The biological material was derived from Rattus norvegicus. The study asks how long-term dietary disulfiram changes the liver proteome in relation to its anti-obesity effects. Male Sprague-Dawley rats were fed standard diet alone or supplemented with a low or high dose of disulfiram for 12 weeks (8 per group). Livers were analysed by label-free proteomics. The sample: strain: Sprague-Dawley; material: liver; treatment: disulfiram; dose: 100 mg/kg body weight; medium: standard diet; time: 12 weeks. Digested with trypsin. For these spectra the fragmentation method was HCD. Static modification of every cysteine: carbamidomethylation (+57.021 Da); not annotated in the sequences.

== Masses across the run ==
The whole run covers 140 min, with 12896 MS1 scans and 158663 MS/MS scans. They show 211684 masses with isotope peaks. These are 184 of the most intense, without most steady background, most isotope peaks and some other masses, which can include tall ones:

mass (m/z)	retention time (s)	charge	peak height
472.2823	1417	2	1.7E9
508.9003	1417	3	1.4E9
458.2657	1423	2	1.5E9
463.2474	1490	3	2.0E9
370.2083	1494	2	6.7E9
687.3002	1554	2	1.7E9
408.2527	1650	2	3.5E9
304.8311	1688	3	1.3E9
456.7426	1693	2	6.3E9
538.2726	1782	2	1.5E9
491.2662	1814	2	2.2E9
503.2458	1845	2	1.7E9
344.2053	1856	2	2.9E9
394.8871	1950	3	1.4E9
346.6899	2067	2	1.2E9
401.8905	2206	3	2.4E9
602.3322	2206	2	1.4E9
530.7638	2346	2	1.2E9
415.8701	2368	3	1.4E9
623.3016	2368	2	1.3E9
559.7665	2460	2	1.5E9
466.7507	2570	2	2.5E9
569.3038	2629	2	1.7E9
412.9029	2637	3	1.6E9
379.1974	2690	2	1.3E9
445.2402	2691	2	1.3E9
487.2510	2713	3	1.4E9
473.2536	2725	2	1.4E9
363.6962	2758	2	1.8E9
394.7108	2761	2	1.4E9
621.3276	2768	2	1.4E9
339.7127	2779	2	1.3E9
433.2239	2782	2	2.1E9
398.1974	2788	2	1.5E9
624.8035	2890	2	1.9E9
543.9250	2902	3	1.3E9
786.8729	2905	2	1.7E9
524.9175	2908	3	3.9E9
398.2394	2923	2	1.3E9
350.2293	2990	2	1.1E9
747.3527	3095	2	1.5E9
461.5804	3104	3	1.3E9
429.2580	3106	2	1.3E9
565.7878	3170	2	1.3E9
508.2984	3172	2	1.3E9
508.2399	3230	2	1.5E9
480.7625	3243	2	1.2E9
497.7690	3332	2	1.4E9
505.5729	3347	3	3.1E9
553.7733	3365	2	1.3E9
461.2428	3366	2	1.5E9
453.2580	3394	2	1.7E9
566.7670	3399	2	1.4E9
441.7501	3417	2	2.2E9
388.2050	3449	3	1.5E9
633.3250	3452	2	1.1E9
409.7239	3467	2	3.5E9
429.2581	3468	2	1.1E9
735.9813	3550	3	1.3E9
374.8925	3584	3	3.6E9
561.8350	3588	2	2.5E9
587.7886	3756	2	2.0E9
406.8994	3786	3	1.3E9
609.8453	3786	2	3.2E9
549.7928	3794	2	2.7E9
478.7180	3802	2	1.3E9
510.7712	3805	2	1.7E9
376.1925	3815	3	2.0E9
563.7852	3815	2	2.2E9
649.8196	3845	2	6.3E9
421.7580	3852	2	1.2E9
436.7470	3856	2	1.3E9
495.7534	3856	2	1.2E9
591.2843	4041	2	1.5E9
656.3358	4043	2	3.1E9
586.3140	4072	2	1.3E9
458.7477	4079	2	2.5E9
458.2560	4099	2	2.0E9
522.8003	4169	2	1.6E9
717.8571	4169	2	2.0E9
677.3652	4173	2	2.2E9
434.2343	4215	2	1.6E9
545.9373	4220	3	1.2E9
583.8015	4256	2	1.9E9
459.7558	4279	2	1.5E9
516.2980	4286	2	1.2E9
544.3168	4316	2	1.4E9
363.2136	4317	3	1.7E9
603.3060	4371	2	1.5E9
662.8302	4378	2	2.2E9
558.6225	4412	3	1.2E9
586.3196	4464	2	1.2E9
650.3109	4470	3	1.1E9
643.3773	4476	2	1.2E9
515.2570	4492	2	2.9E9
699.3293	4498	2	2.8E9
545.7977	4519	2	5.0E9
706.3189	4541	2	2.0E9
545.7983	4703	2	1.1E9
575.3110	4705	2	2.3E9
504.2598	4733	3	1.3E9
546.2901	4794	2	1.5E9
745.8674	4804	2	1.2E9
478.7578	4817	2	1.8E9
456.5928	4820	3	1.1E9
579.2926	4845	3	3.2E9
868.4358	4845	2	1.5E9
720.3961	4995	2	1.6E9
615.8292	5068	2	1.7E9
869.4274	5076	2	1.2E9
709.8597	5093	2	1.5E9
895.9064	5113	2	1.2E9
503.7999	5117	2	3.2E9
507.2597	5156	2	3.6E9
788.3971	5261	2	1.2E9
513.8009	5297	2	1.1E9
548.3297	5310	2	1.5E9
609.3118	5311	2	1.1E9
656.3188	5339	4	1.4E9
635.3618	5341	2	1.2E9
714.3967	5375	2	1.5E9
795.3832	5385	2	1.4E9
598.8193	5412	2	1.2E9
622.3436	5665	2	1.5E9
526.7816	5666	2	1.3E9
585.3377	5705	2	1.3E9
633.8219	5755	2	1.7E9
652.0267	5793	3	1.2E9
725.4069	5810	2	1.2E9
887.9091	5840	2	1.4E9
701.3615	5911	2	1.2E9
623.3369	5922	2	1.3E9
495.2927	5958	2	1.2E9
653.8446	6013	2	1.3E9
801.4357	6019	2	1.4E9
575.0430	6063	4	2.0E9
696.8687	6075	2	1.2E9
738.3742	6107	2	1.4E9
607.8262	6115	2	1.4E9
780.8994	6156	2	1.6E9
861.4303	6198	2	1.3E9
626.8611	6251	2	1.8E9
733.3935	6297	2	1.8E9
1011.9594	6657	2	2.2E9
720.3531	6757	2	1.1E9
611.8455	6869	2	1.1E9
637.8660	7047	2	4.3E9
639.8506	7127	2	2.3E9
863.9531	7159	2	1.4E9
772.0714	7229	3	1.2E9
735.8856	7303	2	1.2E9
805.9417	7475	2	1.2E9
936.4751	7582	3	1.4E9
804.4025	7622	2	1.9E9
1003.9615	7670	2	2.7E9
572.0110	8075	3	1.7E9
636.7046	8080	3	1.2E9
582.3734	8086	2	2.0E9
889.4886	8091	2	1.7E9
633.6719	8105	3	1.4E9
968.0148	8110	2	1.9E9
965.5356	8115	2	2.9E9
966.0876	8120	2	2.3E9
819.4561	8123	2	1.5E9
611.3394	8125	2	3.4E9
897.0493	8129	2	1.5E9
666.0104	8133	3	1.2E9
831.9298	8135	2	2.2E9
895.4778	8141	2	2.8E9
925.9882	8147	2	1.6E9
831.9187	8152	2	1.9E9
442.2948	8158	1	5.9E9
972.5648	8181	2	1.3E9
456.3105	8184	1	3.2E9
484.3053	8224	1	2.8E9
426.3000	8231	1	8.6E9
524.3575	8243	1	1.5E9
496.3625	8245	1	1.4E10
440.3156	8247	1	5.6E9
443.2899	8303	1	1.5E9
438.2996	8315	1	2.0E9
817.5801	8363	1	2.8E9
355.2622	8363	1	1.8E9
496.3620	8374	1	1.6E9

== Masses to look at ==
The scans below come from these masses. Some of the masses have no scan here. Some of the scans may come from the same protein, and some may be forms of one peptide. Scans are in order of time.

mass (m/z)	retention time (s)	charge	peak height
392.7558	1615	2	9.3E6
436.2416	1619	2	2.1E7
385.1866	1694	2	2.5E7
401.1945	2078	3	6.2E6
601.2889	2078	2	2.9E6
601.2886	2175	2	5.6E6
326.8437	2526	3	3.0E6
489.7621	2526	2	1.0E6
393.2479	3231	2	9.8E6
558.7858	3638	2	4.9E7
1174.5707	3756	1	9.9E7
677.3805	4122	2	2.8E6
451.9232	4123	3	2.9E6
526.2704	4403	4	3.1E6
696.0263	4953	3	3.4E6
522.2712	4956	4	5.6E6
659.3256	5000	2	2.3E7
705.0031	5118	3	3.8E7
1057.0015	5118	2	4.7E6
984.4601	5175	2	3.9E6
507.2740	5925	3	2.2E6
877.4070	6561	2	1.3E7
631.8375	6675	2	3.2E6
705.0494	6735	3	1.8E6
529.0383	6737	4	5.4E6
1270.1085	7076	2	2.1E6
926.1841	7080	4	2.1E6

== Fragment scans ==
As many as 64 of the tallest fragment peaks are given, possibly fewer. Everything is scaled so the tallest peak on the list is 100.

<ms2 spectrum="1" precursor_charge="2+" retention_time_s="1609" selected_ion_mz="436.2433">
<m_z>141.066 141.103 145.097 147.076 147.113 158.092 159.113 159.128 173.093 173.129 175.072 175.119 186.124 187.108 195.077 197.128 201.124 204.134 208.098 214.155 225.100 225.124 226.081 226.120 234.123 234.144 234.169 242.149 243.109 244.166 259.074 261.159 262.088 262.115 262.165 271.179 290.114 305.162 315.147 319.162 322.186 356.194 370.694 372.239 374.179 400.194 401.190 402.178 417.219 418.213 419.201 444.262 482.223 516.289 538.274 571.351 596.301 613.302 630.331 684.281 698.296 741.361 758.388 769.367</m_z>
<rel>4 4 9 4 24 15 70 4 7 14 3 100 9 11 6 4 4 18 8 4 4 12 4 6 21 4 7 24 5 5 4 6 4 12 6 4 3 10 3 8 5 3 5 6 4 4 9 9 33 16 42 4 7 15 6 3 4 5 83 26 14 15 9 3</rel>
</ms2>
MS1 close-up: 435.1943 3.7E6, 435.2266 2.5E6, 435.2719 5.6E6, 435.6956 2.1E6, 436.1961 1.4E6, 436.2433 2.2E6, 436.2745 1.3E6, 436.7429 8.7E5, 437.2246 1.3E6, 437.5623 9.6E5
Peak labels:
- y1-NH3, 158.092
- y1, 175.119
- a2, 214.155
- b2-NH3, 225.124
- b2, 242.149
- internal QN, 243.109
- b3, 356.194
- y4-NH3, 400.194
- y4, 417.219
- y5, 516.289
- y6-NH3, 613.302
- y6, 630.331
- y7-NH3, 741.361
- y7, 758.388
Proposed peptide: LQNVGNAR
Conf.: 98%
Alternative assignments: nothing close
Source protein: Starch-binding domain-containing protein 1 (Stbd1, Q5FVN1)

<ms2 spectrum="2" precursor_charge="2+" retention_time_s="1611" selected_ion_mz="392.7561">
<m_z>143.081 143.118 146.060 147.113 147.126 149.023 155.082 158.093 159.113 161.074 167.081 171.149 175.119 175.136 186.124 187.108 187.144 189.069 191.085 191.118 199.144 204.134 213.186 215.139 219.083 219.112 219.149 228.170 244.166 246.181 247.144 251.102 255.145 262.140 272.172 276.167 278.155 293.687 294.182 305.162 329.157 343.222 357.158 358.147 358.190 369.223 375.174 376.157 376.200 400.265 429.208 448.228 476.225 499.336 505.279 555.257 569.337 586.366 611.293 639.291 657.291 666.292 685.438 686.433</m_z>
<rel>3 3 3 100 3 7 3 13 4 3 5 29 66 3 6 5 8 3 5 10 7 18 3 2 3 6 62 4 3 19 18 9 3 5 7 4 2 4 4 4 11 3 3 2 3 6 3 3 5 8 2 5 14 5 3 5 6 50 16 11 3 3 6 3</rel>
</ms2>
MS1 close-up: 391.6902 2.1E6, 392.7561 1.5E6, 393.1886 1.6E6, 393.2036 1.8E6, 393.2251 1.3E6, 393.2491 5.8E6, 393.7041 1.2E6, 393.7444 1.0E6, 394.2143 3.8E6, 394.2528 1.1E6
Peak labels:
- y1-NH3, 158.093
- a2, 171.149
- y1, 175.119
- b2, 199.144
- y2-NH3, 255.145
- y2, 272.172
- y5^2, 293.687
- y6^2, 343.222
- y3, 400.265
- y4, 499.336
- y5-NH3, 569.337
- y5, 586.366
- y6, 685.438
Proposed peptide: VVSVKPR
Conf.: 99%
Alternative assignments: nothing close
Source protein: Starch-binding domain-containing protein 1 (Stbd1, Q5FVN1)

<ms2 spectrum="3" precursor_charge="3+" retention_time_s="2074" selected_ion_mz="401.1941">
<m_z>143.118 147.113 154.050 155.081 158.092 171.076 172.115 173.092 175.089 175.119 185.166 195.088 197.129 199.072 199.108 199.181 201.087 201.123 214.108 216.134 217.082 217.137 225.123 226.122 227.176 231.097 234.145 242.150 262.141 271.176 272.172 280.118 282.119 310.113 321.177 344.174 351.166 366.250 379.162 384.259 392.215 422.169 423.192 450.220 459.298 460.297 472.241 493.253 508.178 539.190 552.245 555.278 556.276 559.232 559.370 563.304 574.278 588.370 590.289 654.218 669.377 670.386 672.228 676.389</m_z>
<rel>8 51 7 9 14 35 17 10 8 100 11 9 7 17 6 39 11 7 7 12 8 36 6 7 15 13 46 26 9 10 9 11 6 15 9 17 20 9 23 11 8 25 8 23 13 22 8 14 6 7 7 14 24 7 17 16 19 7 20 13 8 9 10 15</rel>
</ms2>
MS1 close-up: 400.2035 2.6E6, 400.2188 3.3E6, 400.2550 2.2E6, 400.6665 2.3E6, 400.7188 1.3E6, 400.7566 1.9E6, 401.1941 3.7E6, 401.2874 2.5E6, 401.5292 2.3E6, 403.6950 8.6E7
Peak labels:
- y1, 147.113
- y3-H2O^2, 173.092
- b2-H2O, 199.072
- y2-H2O, 216.134
- b2, 217.082
- y2, 234.145
- internal N[+0.9840]GH, 310.113
- y4, 450.220
- y9^2, 493.253
- b5-H2O, 508.178
- y5, 563.304
- y6, 676.389
Proposed peptide: ESN[+0.9840]GHLISESK
Conf.: 95%
Alternative assignments: nothing close
Source protein: Starch-binding domain-containing protein 1 (Stbd1, Q5FVN1)

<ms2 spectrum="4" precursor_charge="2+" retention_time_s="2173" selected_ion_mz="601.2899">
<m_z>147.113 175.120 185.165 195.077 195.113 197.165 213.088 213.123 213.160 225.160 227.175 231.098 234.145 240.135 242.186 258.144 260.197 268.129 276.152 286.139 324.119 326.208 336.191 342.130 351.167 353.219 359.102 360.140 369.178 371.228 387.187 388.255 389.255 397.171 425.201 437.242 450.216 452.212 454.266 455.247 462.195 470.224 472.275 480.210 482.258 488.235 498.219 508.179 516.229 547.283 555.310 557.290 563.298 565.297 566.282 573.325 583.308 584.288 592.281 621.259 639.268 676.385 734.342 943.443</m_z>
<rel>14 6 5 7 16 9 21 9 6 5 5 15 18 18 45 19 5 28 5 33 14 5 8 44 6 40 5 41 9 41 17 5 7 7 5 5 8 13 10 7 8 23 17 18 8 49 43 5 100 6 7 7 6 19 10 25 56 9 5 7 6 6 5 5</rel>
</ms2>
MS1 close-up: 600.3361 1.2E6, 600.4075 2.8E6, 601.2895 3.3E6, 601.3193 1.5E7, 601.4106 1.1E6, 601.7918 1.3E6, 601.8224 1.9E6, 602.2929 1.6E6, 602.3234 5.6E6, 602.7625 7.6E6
Same neutral mass as scan 3, in a different charge state, but 2 min later. The peaks in common include scan 3's y1, y2, y4, y5 and y6.
Peak labels:
- y1, 147.113
- y2, 234.145
- y4, 450.216
- b5-H2O, 508.179
- y5, 563.298
- p-H2O^2, 592.281
- b6-H2O, 621.259
- b6, 639.268
- y6, 676.385
- b7-H2O, 734.342
Proposed peptide: ESN[+0.9840]GHLISESK
Conf.: 70%
Alternative assignments: nothing close
Source protein: Starch-binding domain-containing protein 1 (Stbd1, Q5FVN1), if the peptide is right

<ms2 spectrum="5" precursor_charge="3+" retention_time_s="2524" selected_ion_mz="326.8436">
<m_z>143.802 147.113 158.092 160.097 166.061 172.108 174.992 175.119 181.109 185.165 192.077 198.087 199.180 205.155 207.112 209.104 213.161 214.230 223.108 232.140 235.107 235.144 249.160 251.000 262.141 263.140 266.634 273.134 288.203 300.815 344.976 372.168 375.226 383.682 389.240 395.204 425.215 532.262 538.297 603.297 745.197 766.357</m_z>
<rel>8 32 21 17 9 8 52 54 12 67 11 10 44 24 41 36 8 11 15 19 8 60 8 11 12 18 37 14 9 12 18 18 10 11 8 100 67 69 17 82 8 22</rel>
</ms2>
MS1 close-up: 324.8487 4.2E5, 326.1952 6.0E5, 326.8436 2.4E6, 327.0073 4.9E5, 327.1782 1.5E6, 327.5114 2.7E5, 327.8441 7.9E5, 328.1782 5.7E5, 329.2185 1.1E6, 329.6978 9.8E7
Peak labels:
- y1-NH3, 158.092
- y1, 175.119
- internal AH-CO, 181.109
- a2, 185.165
- internal YA-CO, 207.112
- internal AH, 209.104
- b2, 213.161
- y2, 232.140
- internal YA, 235.107
- internal VY-CO, 235.144
- internal VY, 263.140
- y4^2, 266.634
- internal YAH, 372.168
- y6^2, 383.682
- y3, 395.204
- y4, 532.262
- y5, 603.297
- y6, 766.357
Proposed peptide: LVYAHYGR
Conf.: 99%
Alternative assignments: nothing close
Source protein: Transferrin receptor protein 2 (Tfr2, B2GUY2)

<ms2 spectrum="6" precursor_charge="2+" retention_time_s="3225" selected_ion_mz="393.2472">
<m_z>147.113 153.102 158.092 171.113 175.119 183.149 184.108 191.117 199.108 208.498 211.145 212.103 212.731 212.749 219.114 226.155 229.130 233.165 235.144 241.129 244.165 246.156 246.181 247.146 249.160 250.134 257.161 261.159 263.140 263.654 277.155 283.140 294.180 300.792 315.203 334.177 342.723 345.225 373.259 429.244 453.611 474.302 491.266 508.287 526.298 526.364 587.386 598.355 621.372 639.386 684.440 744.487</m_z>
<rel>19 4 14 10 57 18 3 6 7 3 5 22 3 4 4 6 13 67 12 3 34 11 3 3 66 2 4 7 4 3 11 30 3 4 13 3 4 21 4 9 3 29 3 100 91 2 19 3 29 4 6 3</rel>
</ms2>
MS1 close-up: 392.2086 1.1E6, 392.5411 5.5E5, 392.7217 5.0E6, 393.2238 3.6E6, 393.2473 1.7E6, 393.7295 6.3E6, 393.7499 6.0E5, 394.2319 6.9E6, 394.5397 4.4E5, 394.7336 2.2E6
Peak labels:
- y1-NH3, 158.092
- a2, 171.113
- y1, 175.119
- b2, 199.108
- y2-NH3, 257.161
- b3-H2O, 294.180
- y6^2, 342.723
- y3, 373.259
- y4, 474.302
- y5, 587.386
- y6, 684.440
Proposed peptide: TPITVVR
Conf.: 85%
Alternative assignments: nothing close
Source protein: Gelsolin (Gsn, Q68FP1)

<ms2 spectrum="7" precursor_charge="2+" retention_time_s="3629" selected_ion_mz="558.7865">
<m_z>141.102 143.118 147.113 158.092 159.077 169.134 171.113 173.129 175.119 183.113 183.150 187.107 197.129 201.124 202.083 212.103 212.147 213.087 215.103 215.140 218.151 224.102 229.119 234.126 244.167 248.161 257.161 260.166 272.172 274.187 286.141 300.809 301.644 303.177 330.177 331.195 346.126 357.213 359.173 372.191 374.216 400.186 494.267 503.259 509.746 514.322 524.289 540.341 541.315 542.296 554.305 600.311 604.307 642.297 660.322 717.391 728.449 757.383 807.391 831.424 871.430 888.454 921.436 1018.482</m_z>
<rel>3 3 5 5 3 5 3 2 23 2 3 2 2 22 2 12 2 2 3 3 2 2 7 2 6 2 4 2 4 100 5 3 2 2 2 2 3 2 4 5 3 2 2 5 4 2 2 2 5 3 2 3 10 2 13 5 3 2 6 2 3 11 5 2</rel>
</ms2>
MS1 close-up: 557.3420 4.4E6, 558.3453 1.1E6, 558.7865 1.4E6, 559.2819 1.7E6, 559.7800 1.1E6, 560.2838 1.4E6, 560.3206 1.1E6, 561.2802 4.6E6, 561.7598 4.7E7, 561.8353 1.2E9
Peak labels:
- y1-NH3, 158.092
- y1, 175.119
- a2, 201.124
- b2, 229.119
- b3, 286.141
- y2, 303.177
- a4, 372.191
- y3, 374.216
- b4, 400.186
- y4, 503.259
- y5, 604.307
- y6, 717.391
- y8-NH3, 871.430
- y8, 888.454
Proposed peptide: DLGNLTEAQR
Conf.: 99%
Alternative assignments: nothing close
Source protein: Starch-binding domain-containing protein 1 (Stbd1, Q5FVN1)

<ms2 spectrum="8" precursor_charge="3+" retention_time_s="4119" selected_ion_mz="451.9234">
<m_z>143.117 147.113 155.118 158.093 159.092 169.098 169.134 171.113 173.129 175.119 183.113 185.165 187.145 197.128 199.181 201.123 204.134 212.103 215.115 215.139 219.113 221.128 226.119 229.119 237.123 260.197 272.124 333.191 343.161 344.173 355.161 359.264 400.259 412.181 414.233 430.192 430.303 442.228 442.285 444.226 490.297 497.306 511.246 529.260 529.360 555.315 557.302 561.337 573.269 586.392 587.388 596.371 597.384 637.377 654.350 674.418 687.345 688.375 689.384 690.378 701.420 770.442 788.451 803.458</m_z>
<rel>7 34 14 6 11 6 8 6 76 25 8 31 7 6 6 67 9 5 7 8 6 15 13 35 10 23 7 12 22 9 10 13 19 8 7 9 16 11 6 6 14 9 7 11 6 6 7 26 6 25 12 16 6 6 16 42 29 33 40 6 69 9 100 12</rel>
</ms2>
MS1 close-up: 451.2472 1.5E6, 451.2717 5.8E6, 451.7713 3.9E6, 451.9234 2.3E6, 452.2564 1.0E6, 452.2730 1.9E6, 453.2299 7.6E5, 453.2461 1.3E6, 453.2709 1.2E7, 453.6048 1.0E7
Peak labels:
- y1, 147.113
- imm(W), 159.092
- y2, 333.191
- y5^2, 344.173
- b4, 400.259
- y3-H2O, 444.226
- b5, 497.306
- y4-NH3, 573.269
- b6, 596.371
- y5, 687.345
Proposed peptide: KLTGPVAPQEWK
Conf.: 90%
Alternative assignments: nothing close
Source protein: Transferrin receptor protein 2 (Tfr2, B2GUY2)

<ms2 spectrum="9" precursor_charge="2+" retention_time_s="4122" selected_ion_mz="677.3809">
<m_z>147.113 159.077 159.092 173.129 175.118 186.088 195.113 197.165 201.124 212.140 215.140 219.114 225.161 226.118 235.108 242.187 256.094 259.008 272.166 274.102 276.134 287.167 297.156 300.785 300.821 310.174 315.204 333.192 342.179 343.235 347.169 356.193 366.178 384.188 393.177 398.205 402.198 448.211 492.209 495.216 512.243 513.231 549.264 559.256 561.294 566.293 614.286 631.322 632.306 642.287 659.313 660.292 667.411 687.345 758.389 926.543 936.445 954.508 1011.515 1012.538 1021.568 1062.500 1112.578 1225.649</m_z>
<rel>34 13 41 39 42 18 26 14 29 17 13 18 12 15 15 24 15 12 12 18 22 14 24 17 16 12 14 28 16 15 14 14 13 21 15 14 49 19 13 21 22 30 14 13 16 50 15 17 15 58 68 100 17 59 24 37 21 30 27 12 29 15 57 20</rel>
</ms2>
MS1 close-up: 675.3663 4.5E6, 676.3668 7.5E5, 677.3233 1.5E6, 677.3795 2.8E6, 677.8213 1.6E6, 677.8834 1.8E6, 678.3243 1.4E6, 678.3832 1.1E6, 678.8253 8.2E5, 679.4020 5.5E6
Same neutral mass as scan 8, in a different charge state and at about the same time. Recurring here: scan 8's y1, y2 and y5.
Peak labels:
- y1, 147.113
- imm(W), 159.092
- b2-NH3, 225.161
- b2, 242.187
- internal APQ, 297.156
- y2, 333.192
- b3, 343.235
- b7, 667.411
- y5, 687.345
- y6, 758.389
- y8, 954.508
- y9, 1011.515
- b10, 1021.568
- y10, 1112.578
- y11, 1225.649
Proposed peptide: KLTGPVAPQEWK
Conf.: 99%
Alternative assignments: nothing close
Source protein: Transferrin receptor protein 2 (Tfr2, B2GUY2)

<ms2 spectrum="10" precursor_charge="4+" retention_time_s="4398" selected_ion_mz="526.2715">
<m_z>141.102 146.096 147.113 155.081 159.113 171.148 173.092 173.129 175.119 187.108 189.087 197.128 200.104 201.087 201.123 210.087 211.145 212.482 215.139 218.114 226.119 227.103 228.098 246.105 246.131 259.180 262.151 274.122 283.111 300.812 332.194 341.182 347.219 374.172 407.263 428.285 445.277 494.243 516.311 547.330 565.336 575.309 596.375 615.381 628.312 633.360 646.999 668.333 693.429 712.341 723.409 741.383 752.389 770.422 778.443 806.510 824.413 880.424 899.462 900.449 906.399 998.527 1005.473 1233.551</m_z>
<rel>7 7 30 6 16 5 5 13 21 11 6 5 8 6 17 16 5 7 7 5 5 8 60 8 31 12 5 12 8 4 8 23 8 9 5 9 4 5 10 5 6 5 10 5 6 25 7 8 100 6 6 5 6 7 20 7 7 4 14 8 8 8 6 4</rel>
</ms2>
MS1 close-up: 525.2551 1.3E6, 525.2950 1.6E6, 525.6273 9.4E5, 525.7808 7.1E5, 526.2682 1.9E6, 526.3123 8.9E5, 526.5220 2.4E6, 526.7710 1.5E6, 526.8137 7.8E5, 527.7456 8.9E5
Peak labels:
- y1, 147.113
- a2, 159.113
- b2, 187.108
- y3, 407.263
- y5, 633.360
- y17^3, 668.333
- y6, 770.422
- y7, 899.462
- y8, 998.527
- b9, 1005.473
Proposed peptide: VSETRPSTM[+15.9949]VVEHPEFLK
Conf.: 99%
Alternative assignments: nothing close
Source protein: Gelsolin (Gsn, Q68FP1)

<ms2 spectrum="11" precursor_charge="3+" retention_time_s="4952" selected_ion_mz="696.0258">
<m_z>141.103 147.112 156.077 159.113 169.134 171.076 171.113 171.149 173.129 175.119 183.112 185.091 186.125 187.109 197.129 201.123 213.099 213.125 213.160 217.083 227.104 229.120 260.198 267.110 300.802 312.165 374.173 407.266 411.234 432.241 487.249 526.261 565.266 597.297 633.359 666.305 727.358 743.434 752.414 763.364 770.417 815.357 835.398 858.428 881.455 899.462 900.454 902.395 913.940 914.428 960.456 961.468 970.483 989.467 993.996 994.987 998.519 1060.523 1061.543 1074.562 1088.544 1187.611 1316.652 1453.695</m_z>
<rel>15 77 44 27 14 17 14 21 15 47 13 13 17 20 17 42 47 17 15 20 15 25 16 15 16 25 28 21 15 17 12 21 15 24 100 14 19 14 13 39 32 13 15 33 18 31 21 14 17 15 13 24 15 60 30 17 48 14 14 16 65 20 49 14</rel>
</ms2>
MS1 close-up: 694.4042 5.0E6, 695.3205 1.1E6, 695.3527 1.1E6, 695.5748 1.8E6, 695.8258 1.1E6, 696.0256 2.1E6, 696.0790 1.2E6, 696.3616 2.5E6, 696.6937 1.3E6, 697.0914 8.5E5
Against scan 10, this peptide measures about 16.00 Da lighter. Recurring here: that scan's b2, y1, y3, y5, y6, y7 and y8. Shifted by that mass: that scan's b9 to 989.467.
Peak labels:
- y1, 147.112
- a2, 159.113
- internal PS, 185.091
- b2, 187.109
- internal VE-CO, 201.123
- internal SE, 217.083
- internal PE, 227.104
- internal VE, 229.120
- y2, 260.198
- internal EH, 267.110
- internal PEF, 374.173
- y3, 407.266
- y5, 633.359
- b13^2, 727.358
- y6-H2O, 752.414
- y6, 770.417
- b8, 858.428
- y7-H2O, 881.455
- y7, 899.462
- b16^2, 913.940
- b17-H2O^2, 961.468
- b17^2, 970.483
- b9, 989.467
- y17^2, 993.996
- y8, 998.519
- b10, 1088.544
- b11, 1187.611
- b12, 1316.652
- b13, 1453.695
Proposed peptide: VSETRPSTMVVEHPEFLK
Conf.: 99%
Alternative assignments: nothing close
Source protein: Gelsolin (Gsn, Q68FP1)

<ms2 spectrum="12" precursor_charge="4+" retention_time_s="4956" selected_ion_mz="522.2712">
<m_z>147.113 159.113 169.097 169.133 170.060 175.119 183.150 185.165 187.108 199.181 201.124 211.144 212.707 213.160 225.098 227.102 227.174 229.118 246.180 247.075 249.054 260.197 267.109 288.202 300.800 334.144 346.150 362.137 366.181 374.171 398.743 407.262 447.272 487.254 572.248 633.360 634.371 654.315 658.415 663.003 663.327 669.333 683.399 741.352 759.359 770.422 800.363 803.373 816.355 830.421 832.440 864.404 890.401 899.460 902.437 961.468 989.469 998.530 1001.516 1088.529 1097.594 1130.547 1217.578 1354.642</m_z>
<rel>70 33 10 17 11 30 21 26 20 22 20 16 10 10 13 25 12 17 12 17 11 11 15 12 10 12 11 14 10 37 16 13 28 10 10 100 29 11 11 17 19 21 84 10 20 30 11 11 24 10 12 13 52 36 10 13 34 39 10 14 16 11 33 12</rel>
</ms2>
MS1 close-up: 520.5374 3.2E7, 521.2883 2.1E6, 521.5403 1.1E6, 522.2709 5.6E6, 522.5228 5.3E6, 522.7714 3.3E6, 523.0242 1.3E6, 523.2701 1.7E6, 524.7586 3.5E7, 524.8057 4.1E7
Same neutral mass as scan 11, at another charge and at about the same time. The peaks in common include that scan's b10, y1, y2, y3, y5, y6, y7 and y8.
Peak labels:
- y1, 147.113
- a2, 159.113
- b2-H2O, 169.097
- b2, 187.108
- y2, 260.197
- internal PEF, 374.171
- y3, 407.262
- internal PEFL, 487.254
- y5, 633.360
- y17^3, 663.003
- y6, 770.422
- y7, 899.460
- b17-H2O^2, 961.468
- b9, 989.469
- y8, 998.530
- b10, 1088.529
- y9, 1097.594
Proposed peptide: VSETRPSTMVVEHPEFLK
Conf.: 99%
Alternative assignments: nothing close
Source protein: Gelsolin (Gsn, Q68FP1)

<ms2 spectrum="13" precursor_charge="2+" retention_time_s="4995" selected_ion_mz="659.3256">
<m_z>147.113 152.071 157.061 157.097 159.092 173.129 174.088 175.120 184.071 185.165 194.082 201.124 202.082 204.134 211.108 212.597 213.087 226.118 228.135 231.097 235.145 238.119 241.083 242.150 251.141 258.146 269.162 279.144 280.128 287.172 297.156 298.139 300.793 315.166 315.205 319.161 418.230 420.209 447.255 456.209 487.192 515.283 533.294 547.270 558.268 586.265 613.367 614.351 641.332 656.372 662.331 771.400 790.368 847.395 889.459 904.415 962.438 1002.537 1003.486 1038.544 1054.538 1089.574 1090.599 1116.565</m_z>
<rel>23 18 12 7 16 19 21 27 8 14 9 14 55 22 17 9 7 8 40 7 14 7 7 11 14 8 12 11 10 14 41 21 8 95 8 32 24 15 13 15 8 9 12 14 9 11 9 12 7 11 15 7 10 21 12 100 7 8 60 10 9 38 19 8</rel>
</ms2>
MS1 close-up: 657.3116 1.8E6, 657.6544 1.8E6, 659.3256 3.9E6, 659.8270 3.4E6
Peak labels:
- y1, 147.113
- internal VG, 157.097
- imm(W), 159.092
- internal SL-CO, 173.129
- a2, 174.088
- b2-H2O, 184.071
- internal SL, 201.124
- b2, 202.082
- y2, 204.134
- a3, 287.172
- b3-H2O, 297.156
- b3-NH3, 298.139
- b3, 315.166
- y3, 319.161
- y4, 418.230
- y5, 547.270
- y7, 790.368
- y8, 847.395
- y9, 904.415
- y10, 1003.486
- y11, 1116.565
Proposed peptide: NSLVGGGWEVDGK
Conf.: 99%
Alternative assignments: nothing close
Source protein: Starch-binding domain-containing protein 1 (Stbd1, Q5FVN1)

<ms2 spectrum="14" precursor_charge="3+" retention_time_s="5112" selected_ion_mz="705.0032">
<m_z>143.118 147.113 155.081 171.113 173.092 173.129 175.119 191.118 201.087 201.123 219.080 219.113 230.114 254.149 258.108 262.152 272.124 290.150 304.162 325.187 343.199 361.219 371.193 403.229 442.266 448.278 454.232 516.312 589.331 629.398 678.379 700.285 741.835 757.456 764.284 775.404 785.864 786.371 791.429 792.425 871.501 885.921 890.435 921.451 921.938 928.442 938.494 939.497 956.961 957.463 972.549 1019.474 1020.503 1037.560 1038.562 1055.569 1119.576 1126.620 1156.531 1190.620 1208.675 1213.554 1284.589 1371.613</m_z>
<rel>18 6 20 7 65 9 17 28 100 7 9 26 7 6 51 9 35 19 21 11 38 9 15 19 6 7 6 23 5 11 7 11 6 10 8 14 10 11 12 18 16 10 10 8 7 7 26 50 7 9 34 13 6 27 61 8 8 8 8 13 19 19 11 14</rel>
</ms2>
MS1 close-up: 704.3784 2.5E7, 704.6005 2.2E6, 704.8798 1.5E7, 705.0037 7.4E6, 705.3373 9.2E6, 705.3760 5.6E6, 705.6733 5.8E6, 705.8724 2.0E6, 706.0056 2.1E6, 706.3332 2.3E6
Peak labels:
- a2, 173.092
- y1, 175.119
- b2, 201.087
- internal AAS, 230.114
- y2, 262.152
- b3, 272.124
- internal AASL, 343.199
- y3, 361.219
- y5, 589.331
- y13-NH3^2, 741.835
- y6, 775.404
- y14^2, 785.864
- y14^2 13C, 786.371
- y16^2, 885.921
- y7, 890.435
- y17^2, 921.451
- y18^2, 956.961
- b11, 957.463
- y8, 1019.474
- y9, 1156.531
- y10, 1213.554
- y11, 1284.589
- y12, 1371.613
Proposed peptide: AEAASLAQSAGHEDWEVVSR
Conf.: 99%
Alternative assignments: nothing close
Source protein: Starch-binding domain-containing protein 1 (Stbd1, Q5FVN1)
Likely co-fragmented peptide: AFAM[+15.9949]TNQILVER/2 at m/z 704.87, with b2 219.113, b3 290.150, y2 304.162, y3 403.229, y4 516.312, y5 629.398, y6 757.456, y7 871.501, y8 972.549, y9 1119.576, y10 1190.620

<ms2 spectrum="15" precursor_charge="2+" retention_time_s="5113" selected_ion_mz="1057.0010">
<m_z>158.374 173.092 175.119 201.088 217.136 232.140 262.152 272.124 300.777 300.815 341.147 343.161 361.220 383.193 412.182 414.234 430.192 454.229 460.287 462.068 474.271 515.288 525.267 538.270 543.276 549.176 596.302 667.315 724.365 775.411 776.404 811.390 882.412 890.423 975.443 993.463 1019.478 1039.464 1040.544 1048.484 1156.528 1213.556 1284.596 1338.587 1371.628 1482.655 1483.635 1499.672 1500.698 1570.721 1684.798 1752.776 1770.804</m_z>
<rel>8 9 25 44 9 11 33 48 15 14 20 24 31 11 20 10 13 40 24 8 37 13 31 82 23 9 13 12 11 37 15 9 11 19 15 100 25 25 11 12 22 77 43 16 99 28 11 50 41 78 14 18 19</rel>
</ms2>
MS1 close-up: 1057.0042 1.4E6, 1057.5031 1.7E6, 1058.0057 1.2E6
The same neutral mass as scan 14, at another charge and at about the same time. The peaks in common include that scan's y2, y3, y6, y8, y9, y10, y11 and y12.
Peak labels:
- a2, 173.092
- y1, 175.119
- b2, 201.088
- y2, 262.152
- b3, 272.124
- b4, 343.161
- y3, 361.220
- b5-H2O, 412.182
- b5, 430.192
- y4, 460.287
- b6-H2O, 525.267
- b6, 543.276
- b7-H2O, 596.302
- b8-H2O, 724.365
- y6, 775.411
- b9-H2O, 811.390
- y8, 1019.478
- p-NH3^2, 1048.484
- y9, 1156.528
- y10, 1213.556
- y11, 1284.596
- b14, 1338.587
- y12, 1371.628
- y13-NH3, 1482.655
- y13, 1499.672
- y14, 1570.721
- b17, 1752.776
Proposed peptide: AEAASLAQSAGHEDWEVVSR
Conf.: 99%
Alternative assignments: nothing close
Source protein: Starch-binding domain-containing protein 1 (Stbd1, Q5FVN1)

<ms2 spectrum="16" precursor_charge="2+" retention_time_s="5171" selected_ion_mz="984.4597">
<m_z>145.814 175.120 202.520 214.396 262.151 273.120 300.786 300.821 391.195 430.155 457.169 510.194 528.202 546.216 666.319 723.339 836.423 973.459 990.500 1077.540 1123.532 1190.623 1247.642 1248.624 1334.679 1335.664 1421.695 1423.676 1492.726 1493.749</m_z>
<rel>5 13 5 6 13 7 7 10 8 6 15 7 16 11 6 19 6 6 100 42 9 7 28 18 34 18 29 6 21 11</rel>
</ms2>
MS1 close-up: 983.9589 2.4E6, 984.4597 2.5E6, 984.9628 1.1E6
Peak labels:
- y1, 175.120
- y2, 262.151
- internal GSGA, 273.120
- y3, 391.195
- b6-H2O, 457.169
- b7-H2O, 528.202
- b7, 546.216
- y5, 666.319
- y6, 723.339
- y7, 836.423
- y9-NH3, 973.459
- y9, 990.500
- y10, 1077.540
- y11, 1190.623
- y12, 1247.642
- y13, 1334.679
- y14, 1421.695
- y15, 1492.726
Proposed peptide: SDGSGAASSGLSPGLGFQESR via the M+1 peak
Conf.: 99%
Alternative assignments: nothing close
Source protein: Transferrin receptor protein 2 (Tfr2, B2GUY2)

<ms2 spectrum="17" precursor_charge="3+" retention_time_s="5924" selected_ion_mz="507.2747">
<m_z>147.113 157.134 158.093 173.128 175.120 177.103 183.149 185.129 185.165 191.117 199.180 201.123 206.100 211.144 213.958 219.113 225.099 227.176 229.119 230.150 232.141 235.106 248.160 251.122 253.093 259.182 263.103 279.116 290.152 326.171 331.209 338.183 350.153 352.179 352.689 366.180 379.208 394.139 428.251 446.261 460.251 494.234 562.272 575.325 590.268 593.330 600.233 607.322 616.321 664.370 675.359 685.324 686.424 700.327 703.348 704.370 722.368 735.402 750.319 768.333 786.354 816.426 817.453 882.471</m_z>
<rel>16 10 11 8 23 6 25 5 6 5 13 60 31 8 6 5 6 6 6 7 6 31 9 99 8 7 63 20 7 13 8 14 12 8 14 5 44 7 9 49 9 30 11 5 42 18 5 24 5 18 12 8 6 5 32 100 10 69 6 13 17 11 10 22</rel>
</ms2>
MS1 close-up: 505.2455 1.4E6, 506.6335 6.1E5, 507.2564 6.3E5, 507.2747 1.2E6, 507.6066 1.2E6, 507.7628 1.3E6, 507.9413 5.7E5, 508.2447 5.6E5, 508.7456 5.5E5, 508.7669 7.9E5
Peak labels:
- y1-NH3, 158.093
- a2, 173.128
- y1, 175.120
- b2, 201.123
- y2, 232.141
- internal PLD, 326.171
- b3, 338.183
- b6^2, 352.179
- y6^2, 352.689
- internal DHL, 366.180
- y3, 379.208
- y4, 494.234
- a5, 562.272
- b5, 590.268
- y5, 607.322
- a6, 675.359
- b6, 703.348
- y6, 704.370
- b7, 816.426
- y7, 817.453
Proposed peptide: LSHDHLLPLDFGR
Conf.: 99%
Alternative assignments: nothing close
Source protein: Transferrin receptor protein 2 (Tfr2, B2GUY2)
Likely co-fragmented peptide: MFAAFPTTK/2 at m/z 507.26, with y1 147.113, y2 248.160, b2 279.116, b3 350.153, y4 446.261, y5 593.330, y6 664.370, y7 735.402, y8 882.471

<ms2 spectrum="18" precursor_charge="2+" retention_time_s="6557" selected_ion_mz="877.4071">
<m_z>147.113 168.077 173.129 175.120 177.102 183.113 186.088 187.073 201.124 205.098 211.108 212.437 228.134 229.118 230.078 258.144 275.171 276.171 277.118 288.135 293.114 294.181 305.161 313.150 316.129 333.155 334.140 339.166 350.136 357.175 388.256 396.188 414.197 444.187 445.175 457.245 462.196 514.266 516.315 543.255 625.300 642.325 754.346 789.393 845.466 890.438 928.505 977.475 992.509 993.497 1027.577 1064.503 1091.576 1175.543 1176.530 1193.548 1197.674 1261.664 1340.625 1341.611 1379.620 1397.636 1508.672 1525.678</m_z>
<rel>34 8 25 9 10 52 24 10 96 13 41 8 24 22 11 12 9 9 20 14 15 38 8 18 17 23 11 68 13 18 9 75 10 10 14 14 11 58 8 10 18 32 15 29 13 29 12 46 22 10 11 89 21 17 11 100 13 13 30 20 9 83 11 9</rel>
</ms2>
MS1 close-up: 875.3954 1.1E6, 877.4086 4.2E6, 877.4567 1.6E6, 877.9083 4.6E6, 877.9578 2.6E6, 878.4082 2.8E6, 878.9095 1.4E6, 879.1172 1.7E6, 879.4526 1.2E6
Peak labels:
- y1, 147.113
- internal GF-CO, 177.102
- internal QG, 186.088
- a2, 201.124
- internal GF, 205.098
- b2-H2O, 211.108
- internal VQ, 228.134
- b2, 229.118
- y2-H2O, 276.171
- internal FE, 277.118
- y2, 294.181
- internal GFE-H2O, 316.129
- internal QGF, 333.155
- internal GFE, 334.140
- b3-H2O, 339.166
- b3, 357.175
- b4-H2O, 396.188
- b4, 414.197
- y3, 457.245
- internal QGFE, 462.196
- y4, 514.266
- b5-H2O, 543.255
- y5-NH3, 625.300
- y5, 642.325
- y13-H2O^2, 754.346
- y6, 789.393
- y7, 890.438
- y8, 977.475
- y9, 1064.503
- y10-H2O, 1175.543
- y10-NH3, 1176.530
- y10, 1193.548
- y11, 1340.625
- y12-H2O, 1379.620
- y12, 1397.636
- y13-NH3, 1508.672
Proposed peptide: EVQGFESSTFQGYFK
Conf.: 99%
Alternative assignments: nothing close
Source protein: Gelsolin (Gsn, Q68FP1)
Likely co-fragmented peptide: SLYEGLVM[+15.9949]TEVQIQK/2 at m/z 877.46, with y2 275.171, y3 388.256, y4 516.315, y7 845.466, y8 992.509, y9 1091.576

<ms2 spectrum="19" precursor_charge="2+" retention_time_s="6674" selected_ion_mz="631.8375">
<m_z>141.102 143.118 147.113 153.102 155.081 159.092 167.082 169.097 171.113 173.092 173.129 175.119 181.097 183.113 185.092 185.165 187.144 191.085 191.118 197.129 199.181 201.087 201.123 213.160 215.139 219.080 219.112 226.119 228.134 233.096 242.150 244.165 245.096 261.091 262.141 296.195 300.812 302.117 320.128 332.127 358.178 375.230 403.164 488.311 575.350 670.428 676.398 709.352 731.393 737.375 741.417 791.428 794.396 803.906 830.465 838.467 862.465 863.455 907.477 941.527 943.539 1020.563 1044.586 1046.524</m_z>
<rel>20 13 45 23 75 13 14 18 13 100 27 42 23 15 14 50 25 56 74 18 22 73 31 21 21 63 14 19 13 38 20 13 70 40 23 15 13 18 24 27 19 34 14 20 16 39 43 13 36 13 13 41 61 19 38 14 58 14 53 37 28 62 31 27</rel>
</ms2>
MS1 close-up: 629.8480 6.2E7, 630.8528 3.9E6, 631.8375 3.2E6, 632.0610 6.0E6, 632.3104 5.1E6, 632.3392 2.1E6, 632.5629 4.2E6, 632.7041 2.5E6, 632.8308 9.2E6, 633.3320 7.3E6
Peak labels:
- y1, 147.113
- b2-CH4SO, 155.081
- a2, 191.085
- b2, 219.080
- y2, 262.141
- b3-H2O, 302.117
- b3, 320.128
- y3, 375.230
- y4, 488.311
- y6, 731.393
- y7, 830.465
- y8, 943.539
- y9, 1044.586
Proposed peptide: M[+15.9949]ATLVQDILDK
Conf.: 99%
Alternative assignments: nothing close
Source protein: Transferrin receptor protein 2 (Tfr2, B2GUY2)

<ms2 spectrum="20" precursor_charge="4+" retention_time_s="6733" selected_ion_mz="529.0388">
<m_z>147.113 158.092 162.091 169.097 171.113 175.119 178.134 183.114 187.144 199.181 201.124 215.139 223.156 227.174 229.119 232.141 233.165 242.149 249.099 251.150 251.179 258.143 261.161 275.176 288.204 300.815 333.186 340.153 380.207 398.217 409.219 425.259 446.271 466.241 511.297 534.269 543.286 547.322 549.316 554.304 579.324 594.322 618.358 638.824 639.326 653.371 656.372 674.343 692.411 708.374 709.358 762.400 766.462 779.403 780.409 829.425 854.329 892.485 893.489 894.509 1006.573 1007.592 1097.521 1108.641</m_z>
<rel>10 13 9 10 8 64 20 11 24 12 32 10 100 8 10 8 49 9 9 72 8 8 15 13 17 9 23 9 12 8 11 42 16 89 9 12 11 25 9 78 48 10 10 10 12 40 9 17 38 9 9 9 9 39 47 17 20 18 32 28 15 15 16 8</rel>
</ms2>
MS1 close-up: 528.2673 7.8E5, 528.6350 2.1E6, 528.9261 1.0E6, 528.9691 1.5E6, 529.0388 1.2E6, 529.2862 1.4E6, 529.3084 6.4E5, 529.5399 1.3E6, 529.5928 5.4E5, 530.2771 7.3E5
Peak labels:
- y1-NH3, 158.092
- internal LG, 171.113
- y1, 175.119
- internal VE-CO, 201.124
- a2, 223.156
- internal VE, 229.119
- internal IF-CO, 233.165
- internal LGA, 242.149
- b2, 251.150
- internal IF, 261.161
- y2, 288.204
- b3-H2O, 380.207
- b3, 398.217
- y3, 425.259
- b4, 511.297
- y4, 554.304
- b12^2, 638.824
- b12^2 13C, 639.326
- y5, 653.371
- b13^2, 674.343
- y6, 766.462
- b15^2, 780.409
- y8, 894.509
- y9, 1007.592
- y10, 1108.641
Proposed peptide: HIFLGQGDHTLGALVEHLR
Conf.: 99%
Alternative assignments: nothing close
Source protein: Transferrin receptor protein 2 (Tfr2, B2GUY2)
Likely co-fragmented peptide: TLEHINAILLGAYR/3 at m/z 528.64, with b2 215.139, y3 409.219, y4 466.241, y5 579.324, b5 594.322, y6 692.411, b7 779.403, b8 892.485

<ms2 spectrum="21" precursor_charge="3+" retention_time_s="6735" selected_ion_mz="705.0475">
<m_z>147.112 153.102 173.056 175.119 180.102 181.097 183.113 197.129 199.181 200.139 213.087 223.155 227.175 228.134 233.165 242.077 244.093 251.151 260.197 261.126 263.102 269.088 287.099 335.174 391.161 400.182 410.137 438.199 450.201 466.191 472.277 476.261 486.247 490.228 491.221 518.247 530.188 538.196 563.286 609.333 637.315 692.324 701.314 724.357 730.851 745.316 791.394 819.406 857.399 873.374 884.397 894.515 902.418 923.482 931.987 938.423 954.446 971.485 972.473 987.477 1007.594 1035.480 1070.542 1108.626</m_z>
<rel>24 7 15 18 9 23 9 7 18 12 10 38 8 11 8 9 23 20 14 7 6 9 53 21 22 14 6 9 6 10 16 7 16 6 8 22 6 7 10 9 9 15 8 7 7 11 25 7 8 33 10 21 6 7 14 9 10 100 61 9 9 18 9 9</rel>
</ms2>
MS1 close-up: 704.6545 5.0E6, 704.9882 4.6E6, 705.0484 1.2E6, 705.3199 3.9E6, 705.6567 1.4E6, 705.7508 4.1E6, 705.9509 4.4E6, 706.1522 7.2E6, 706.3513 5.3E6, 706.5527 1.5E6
The same neutral mass as scan 20, in a different charge state and at about the same time. The peaks in common include that scan's b2, y1, y8, y9 and y10.
Peak labels:
- y1, 175.119
- a2, 223.155
- b2, 251.151
- y8, 894.515
- y17-NH3^2, 923.482
- y17^2, 931.987
- b9-H2O, 987.477
- y9, 1007.594
- y10, 1108.626
Proposed peptide: HIFLGQGDHTLGALVEHLR
Conf.: 90%
Alternative assignments: nothing close
Source protein: Transferrin receptor protein 2 (Tfr2, B2GUY2)

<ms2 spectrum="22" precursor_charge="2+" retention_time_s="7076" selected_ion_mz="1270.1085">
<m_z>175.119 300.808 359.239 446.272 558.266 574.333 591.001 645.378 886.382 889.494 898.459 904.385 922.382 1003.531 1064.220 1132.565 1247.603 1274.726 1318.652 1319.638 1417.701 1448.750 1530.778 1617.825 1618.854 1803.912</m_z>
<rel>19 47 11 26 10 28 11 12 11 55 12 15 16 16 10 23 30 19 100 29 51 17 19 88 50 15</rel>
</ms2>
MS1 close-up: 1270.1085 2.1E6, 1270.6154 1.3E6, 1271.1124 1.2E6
Peak labels:
- y1, 175.119
- y3, 359.239
- y4, 446.272
- y5, 574.333
- y6, 645.378
- y8, 889.494
- b10-H2O, 904.385
- b10, 922.382
- y9, 1003.531
- y10, 1132.565
- y11, 1247.603
- y12, 1318.652
- y13, 1417.701
- y14, 1530.778
- y15, 1617.825
- y17, 1803.912
Proposed peptide: VSNSGGSM[+15.9949]SVSLVADENPFAQSALR
Conf.: 99%
Alternative assignments: nothing close
Source protein: Gelsolin (Gsn, Q68FP1)

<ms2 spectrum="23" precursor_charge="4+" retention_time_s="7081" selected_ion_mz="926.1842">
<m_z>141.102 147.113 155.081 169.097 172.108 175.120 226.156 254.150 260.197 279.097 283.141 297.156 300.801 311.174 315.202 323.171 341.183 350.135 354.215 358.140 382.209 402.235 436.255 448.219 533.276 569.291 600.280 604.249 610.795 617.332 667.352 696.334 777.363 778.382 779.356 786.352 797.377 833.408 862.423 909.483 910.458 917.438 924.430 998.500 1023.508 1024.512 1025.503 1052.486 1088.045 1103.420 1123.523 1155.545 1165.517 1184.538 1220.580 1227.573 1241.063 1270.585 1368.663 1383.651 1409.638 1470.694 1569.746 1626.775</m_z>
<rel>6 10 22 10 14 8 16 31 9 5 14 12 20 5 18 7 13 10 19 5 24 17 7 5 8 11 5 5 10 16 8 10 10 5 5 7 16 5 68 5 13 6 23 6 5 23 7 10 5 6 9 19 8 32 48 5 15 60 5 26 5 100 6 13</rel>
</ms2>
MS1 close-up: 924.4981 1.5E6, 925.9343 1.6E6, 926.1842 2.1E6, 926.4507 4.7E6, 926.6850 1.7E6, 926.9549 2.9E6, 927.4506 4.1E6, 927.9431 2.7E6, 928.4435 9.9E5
Peak labels:
- y1, 147.113
- y2, 260.197
- internal GPQ, 283.141
- internal PAQ, 297.156
- internal PME, 358.140
- b7-NH3^2, 382.209
- y10^2, 610.795
- y5, 617.332
- b6, 667.352
- y6, 777.363
- b8, 909.483
- y7, 924.430
- b9, 1023.508
- b9 13C, 1024.512
- y8, 1052.486
- y9, 1123.523
- b20^2, 1184.538
- y10, 1220.580
- b21^2, 1241.063
Proposed peptide: RVEGPQLENLEEEDREEGEELPAQFCPMELK via the M+1 peak
Conf.: 90%
Alternative assignments: nothing close
Source protein: Transferrin receptor protein 2 (Tfr2, B2GUY2)

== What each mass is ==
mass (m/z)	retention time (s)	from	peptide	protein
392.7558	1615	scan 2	VVSVKPR	Stbd1
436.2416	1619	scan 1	LQNVGNAR	Stbd1
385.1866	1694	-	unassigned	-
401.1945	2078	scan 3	ESN[+0.9840]GHLISESK	Stbd1
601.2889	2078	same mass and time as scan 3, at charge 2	ESN[+0.9840]GHLISESK	Stbd1
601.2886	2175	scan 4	ESN[+0.9840]GHLISESK (uncertain)	Stbd1, if the peptide is right
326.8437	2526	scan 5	LVYAHYGR	Tfr2
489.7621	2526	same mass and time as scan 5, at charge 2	LVYAHYGR	Tfr2
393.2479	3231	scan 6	TPITVVR	Gsn
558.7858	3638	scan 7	DLGNLTEAQR	Stbd1
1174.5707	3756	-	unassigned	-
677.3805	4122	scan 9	KLTGPVAPQEWK	Tfr2
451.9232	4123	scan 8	KLTGPVAPQEWK	Tfr2
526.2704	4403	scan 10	VSETRPSTM[+15.9949]VVEHPEFLK	Gsn
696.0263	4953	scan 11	VSETRPSTMVVEHPEFLK	Gsn
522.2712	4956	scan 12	VSETRPSTMVVEHPEFLK	Gsn
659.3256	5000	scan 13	NSLVGGGWEVDGK	Stbd1
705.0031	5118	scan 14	AEAASLAQSAGHEDWEVVSR	Stbd1
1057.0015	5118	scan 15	AEAASLAQSAGHEDWEVVSR	Stbd1
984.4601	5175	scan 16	SDGSGAASSGLSPGLGFQESR via the M+1 peak	Tfr2
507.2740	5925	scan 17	LSHDHLLPLDFGR	Tfr2
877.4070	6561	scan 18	EVQGFESSTFQGYFK	Gsn
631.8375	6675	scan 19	M[+15.9949]ATLVQDILDK	Tfr2
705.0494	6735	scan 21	HIFLGQGDHTLGALVEHLR	Tfr2
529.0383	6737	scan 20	HIFLGQGDHTLGALVEHLR	Tfr2
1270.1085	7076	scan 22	VSNSGGSM[+15.9949]SVSLVADENPFAQSALR	Gsn
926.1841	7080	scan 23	RVEGPQLENLEEEDREEGEELPAQFCPMELK via the M+1 peak	Tfr2

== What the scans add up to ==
- Scans 1, 2, 3, 7, 13, 14 and 15: 6 peptides of Starch-binding domain-containing protein 1 (Stbd1, Q5FVN1). These scans cover residues 80-108, 170-189 and 218-237 of its 333 residues. Scan 4 may belong here too.
- Scans 5, 8, 9, 16, 17, 19, 20, 21 and 23: 7 peptides of Transferrin receptor protein 2 (Tfr2, B2GUY2). These scans cover residues 25-55, 167-177, 240-247, 365-376, 628-640, 726-744 and 748-768 of its 798 residues.
- Scans 6, 10, 11, 12, 18 and 22: 4 peptides of Gelsolin (Gsn, Q68FP1). These scans cover residues 42-59, 146-160, 301-325 and 740-746 of its 780 residues.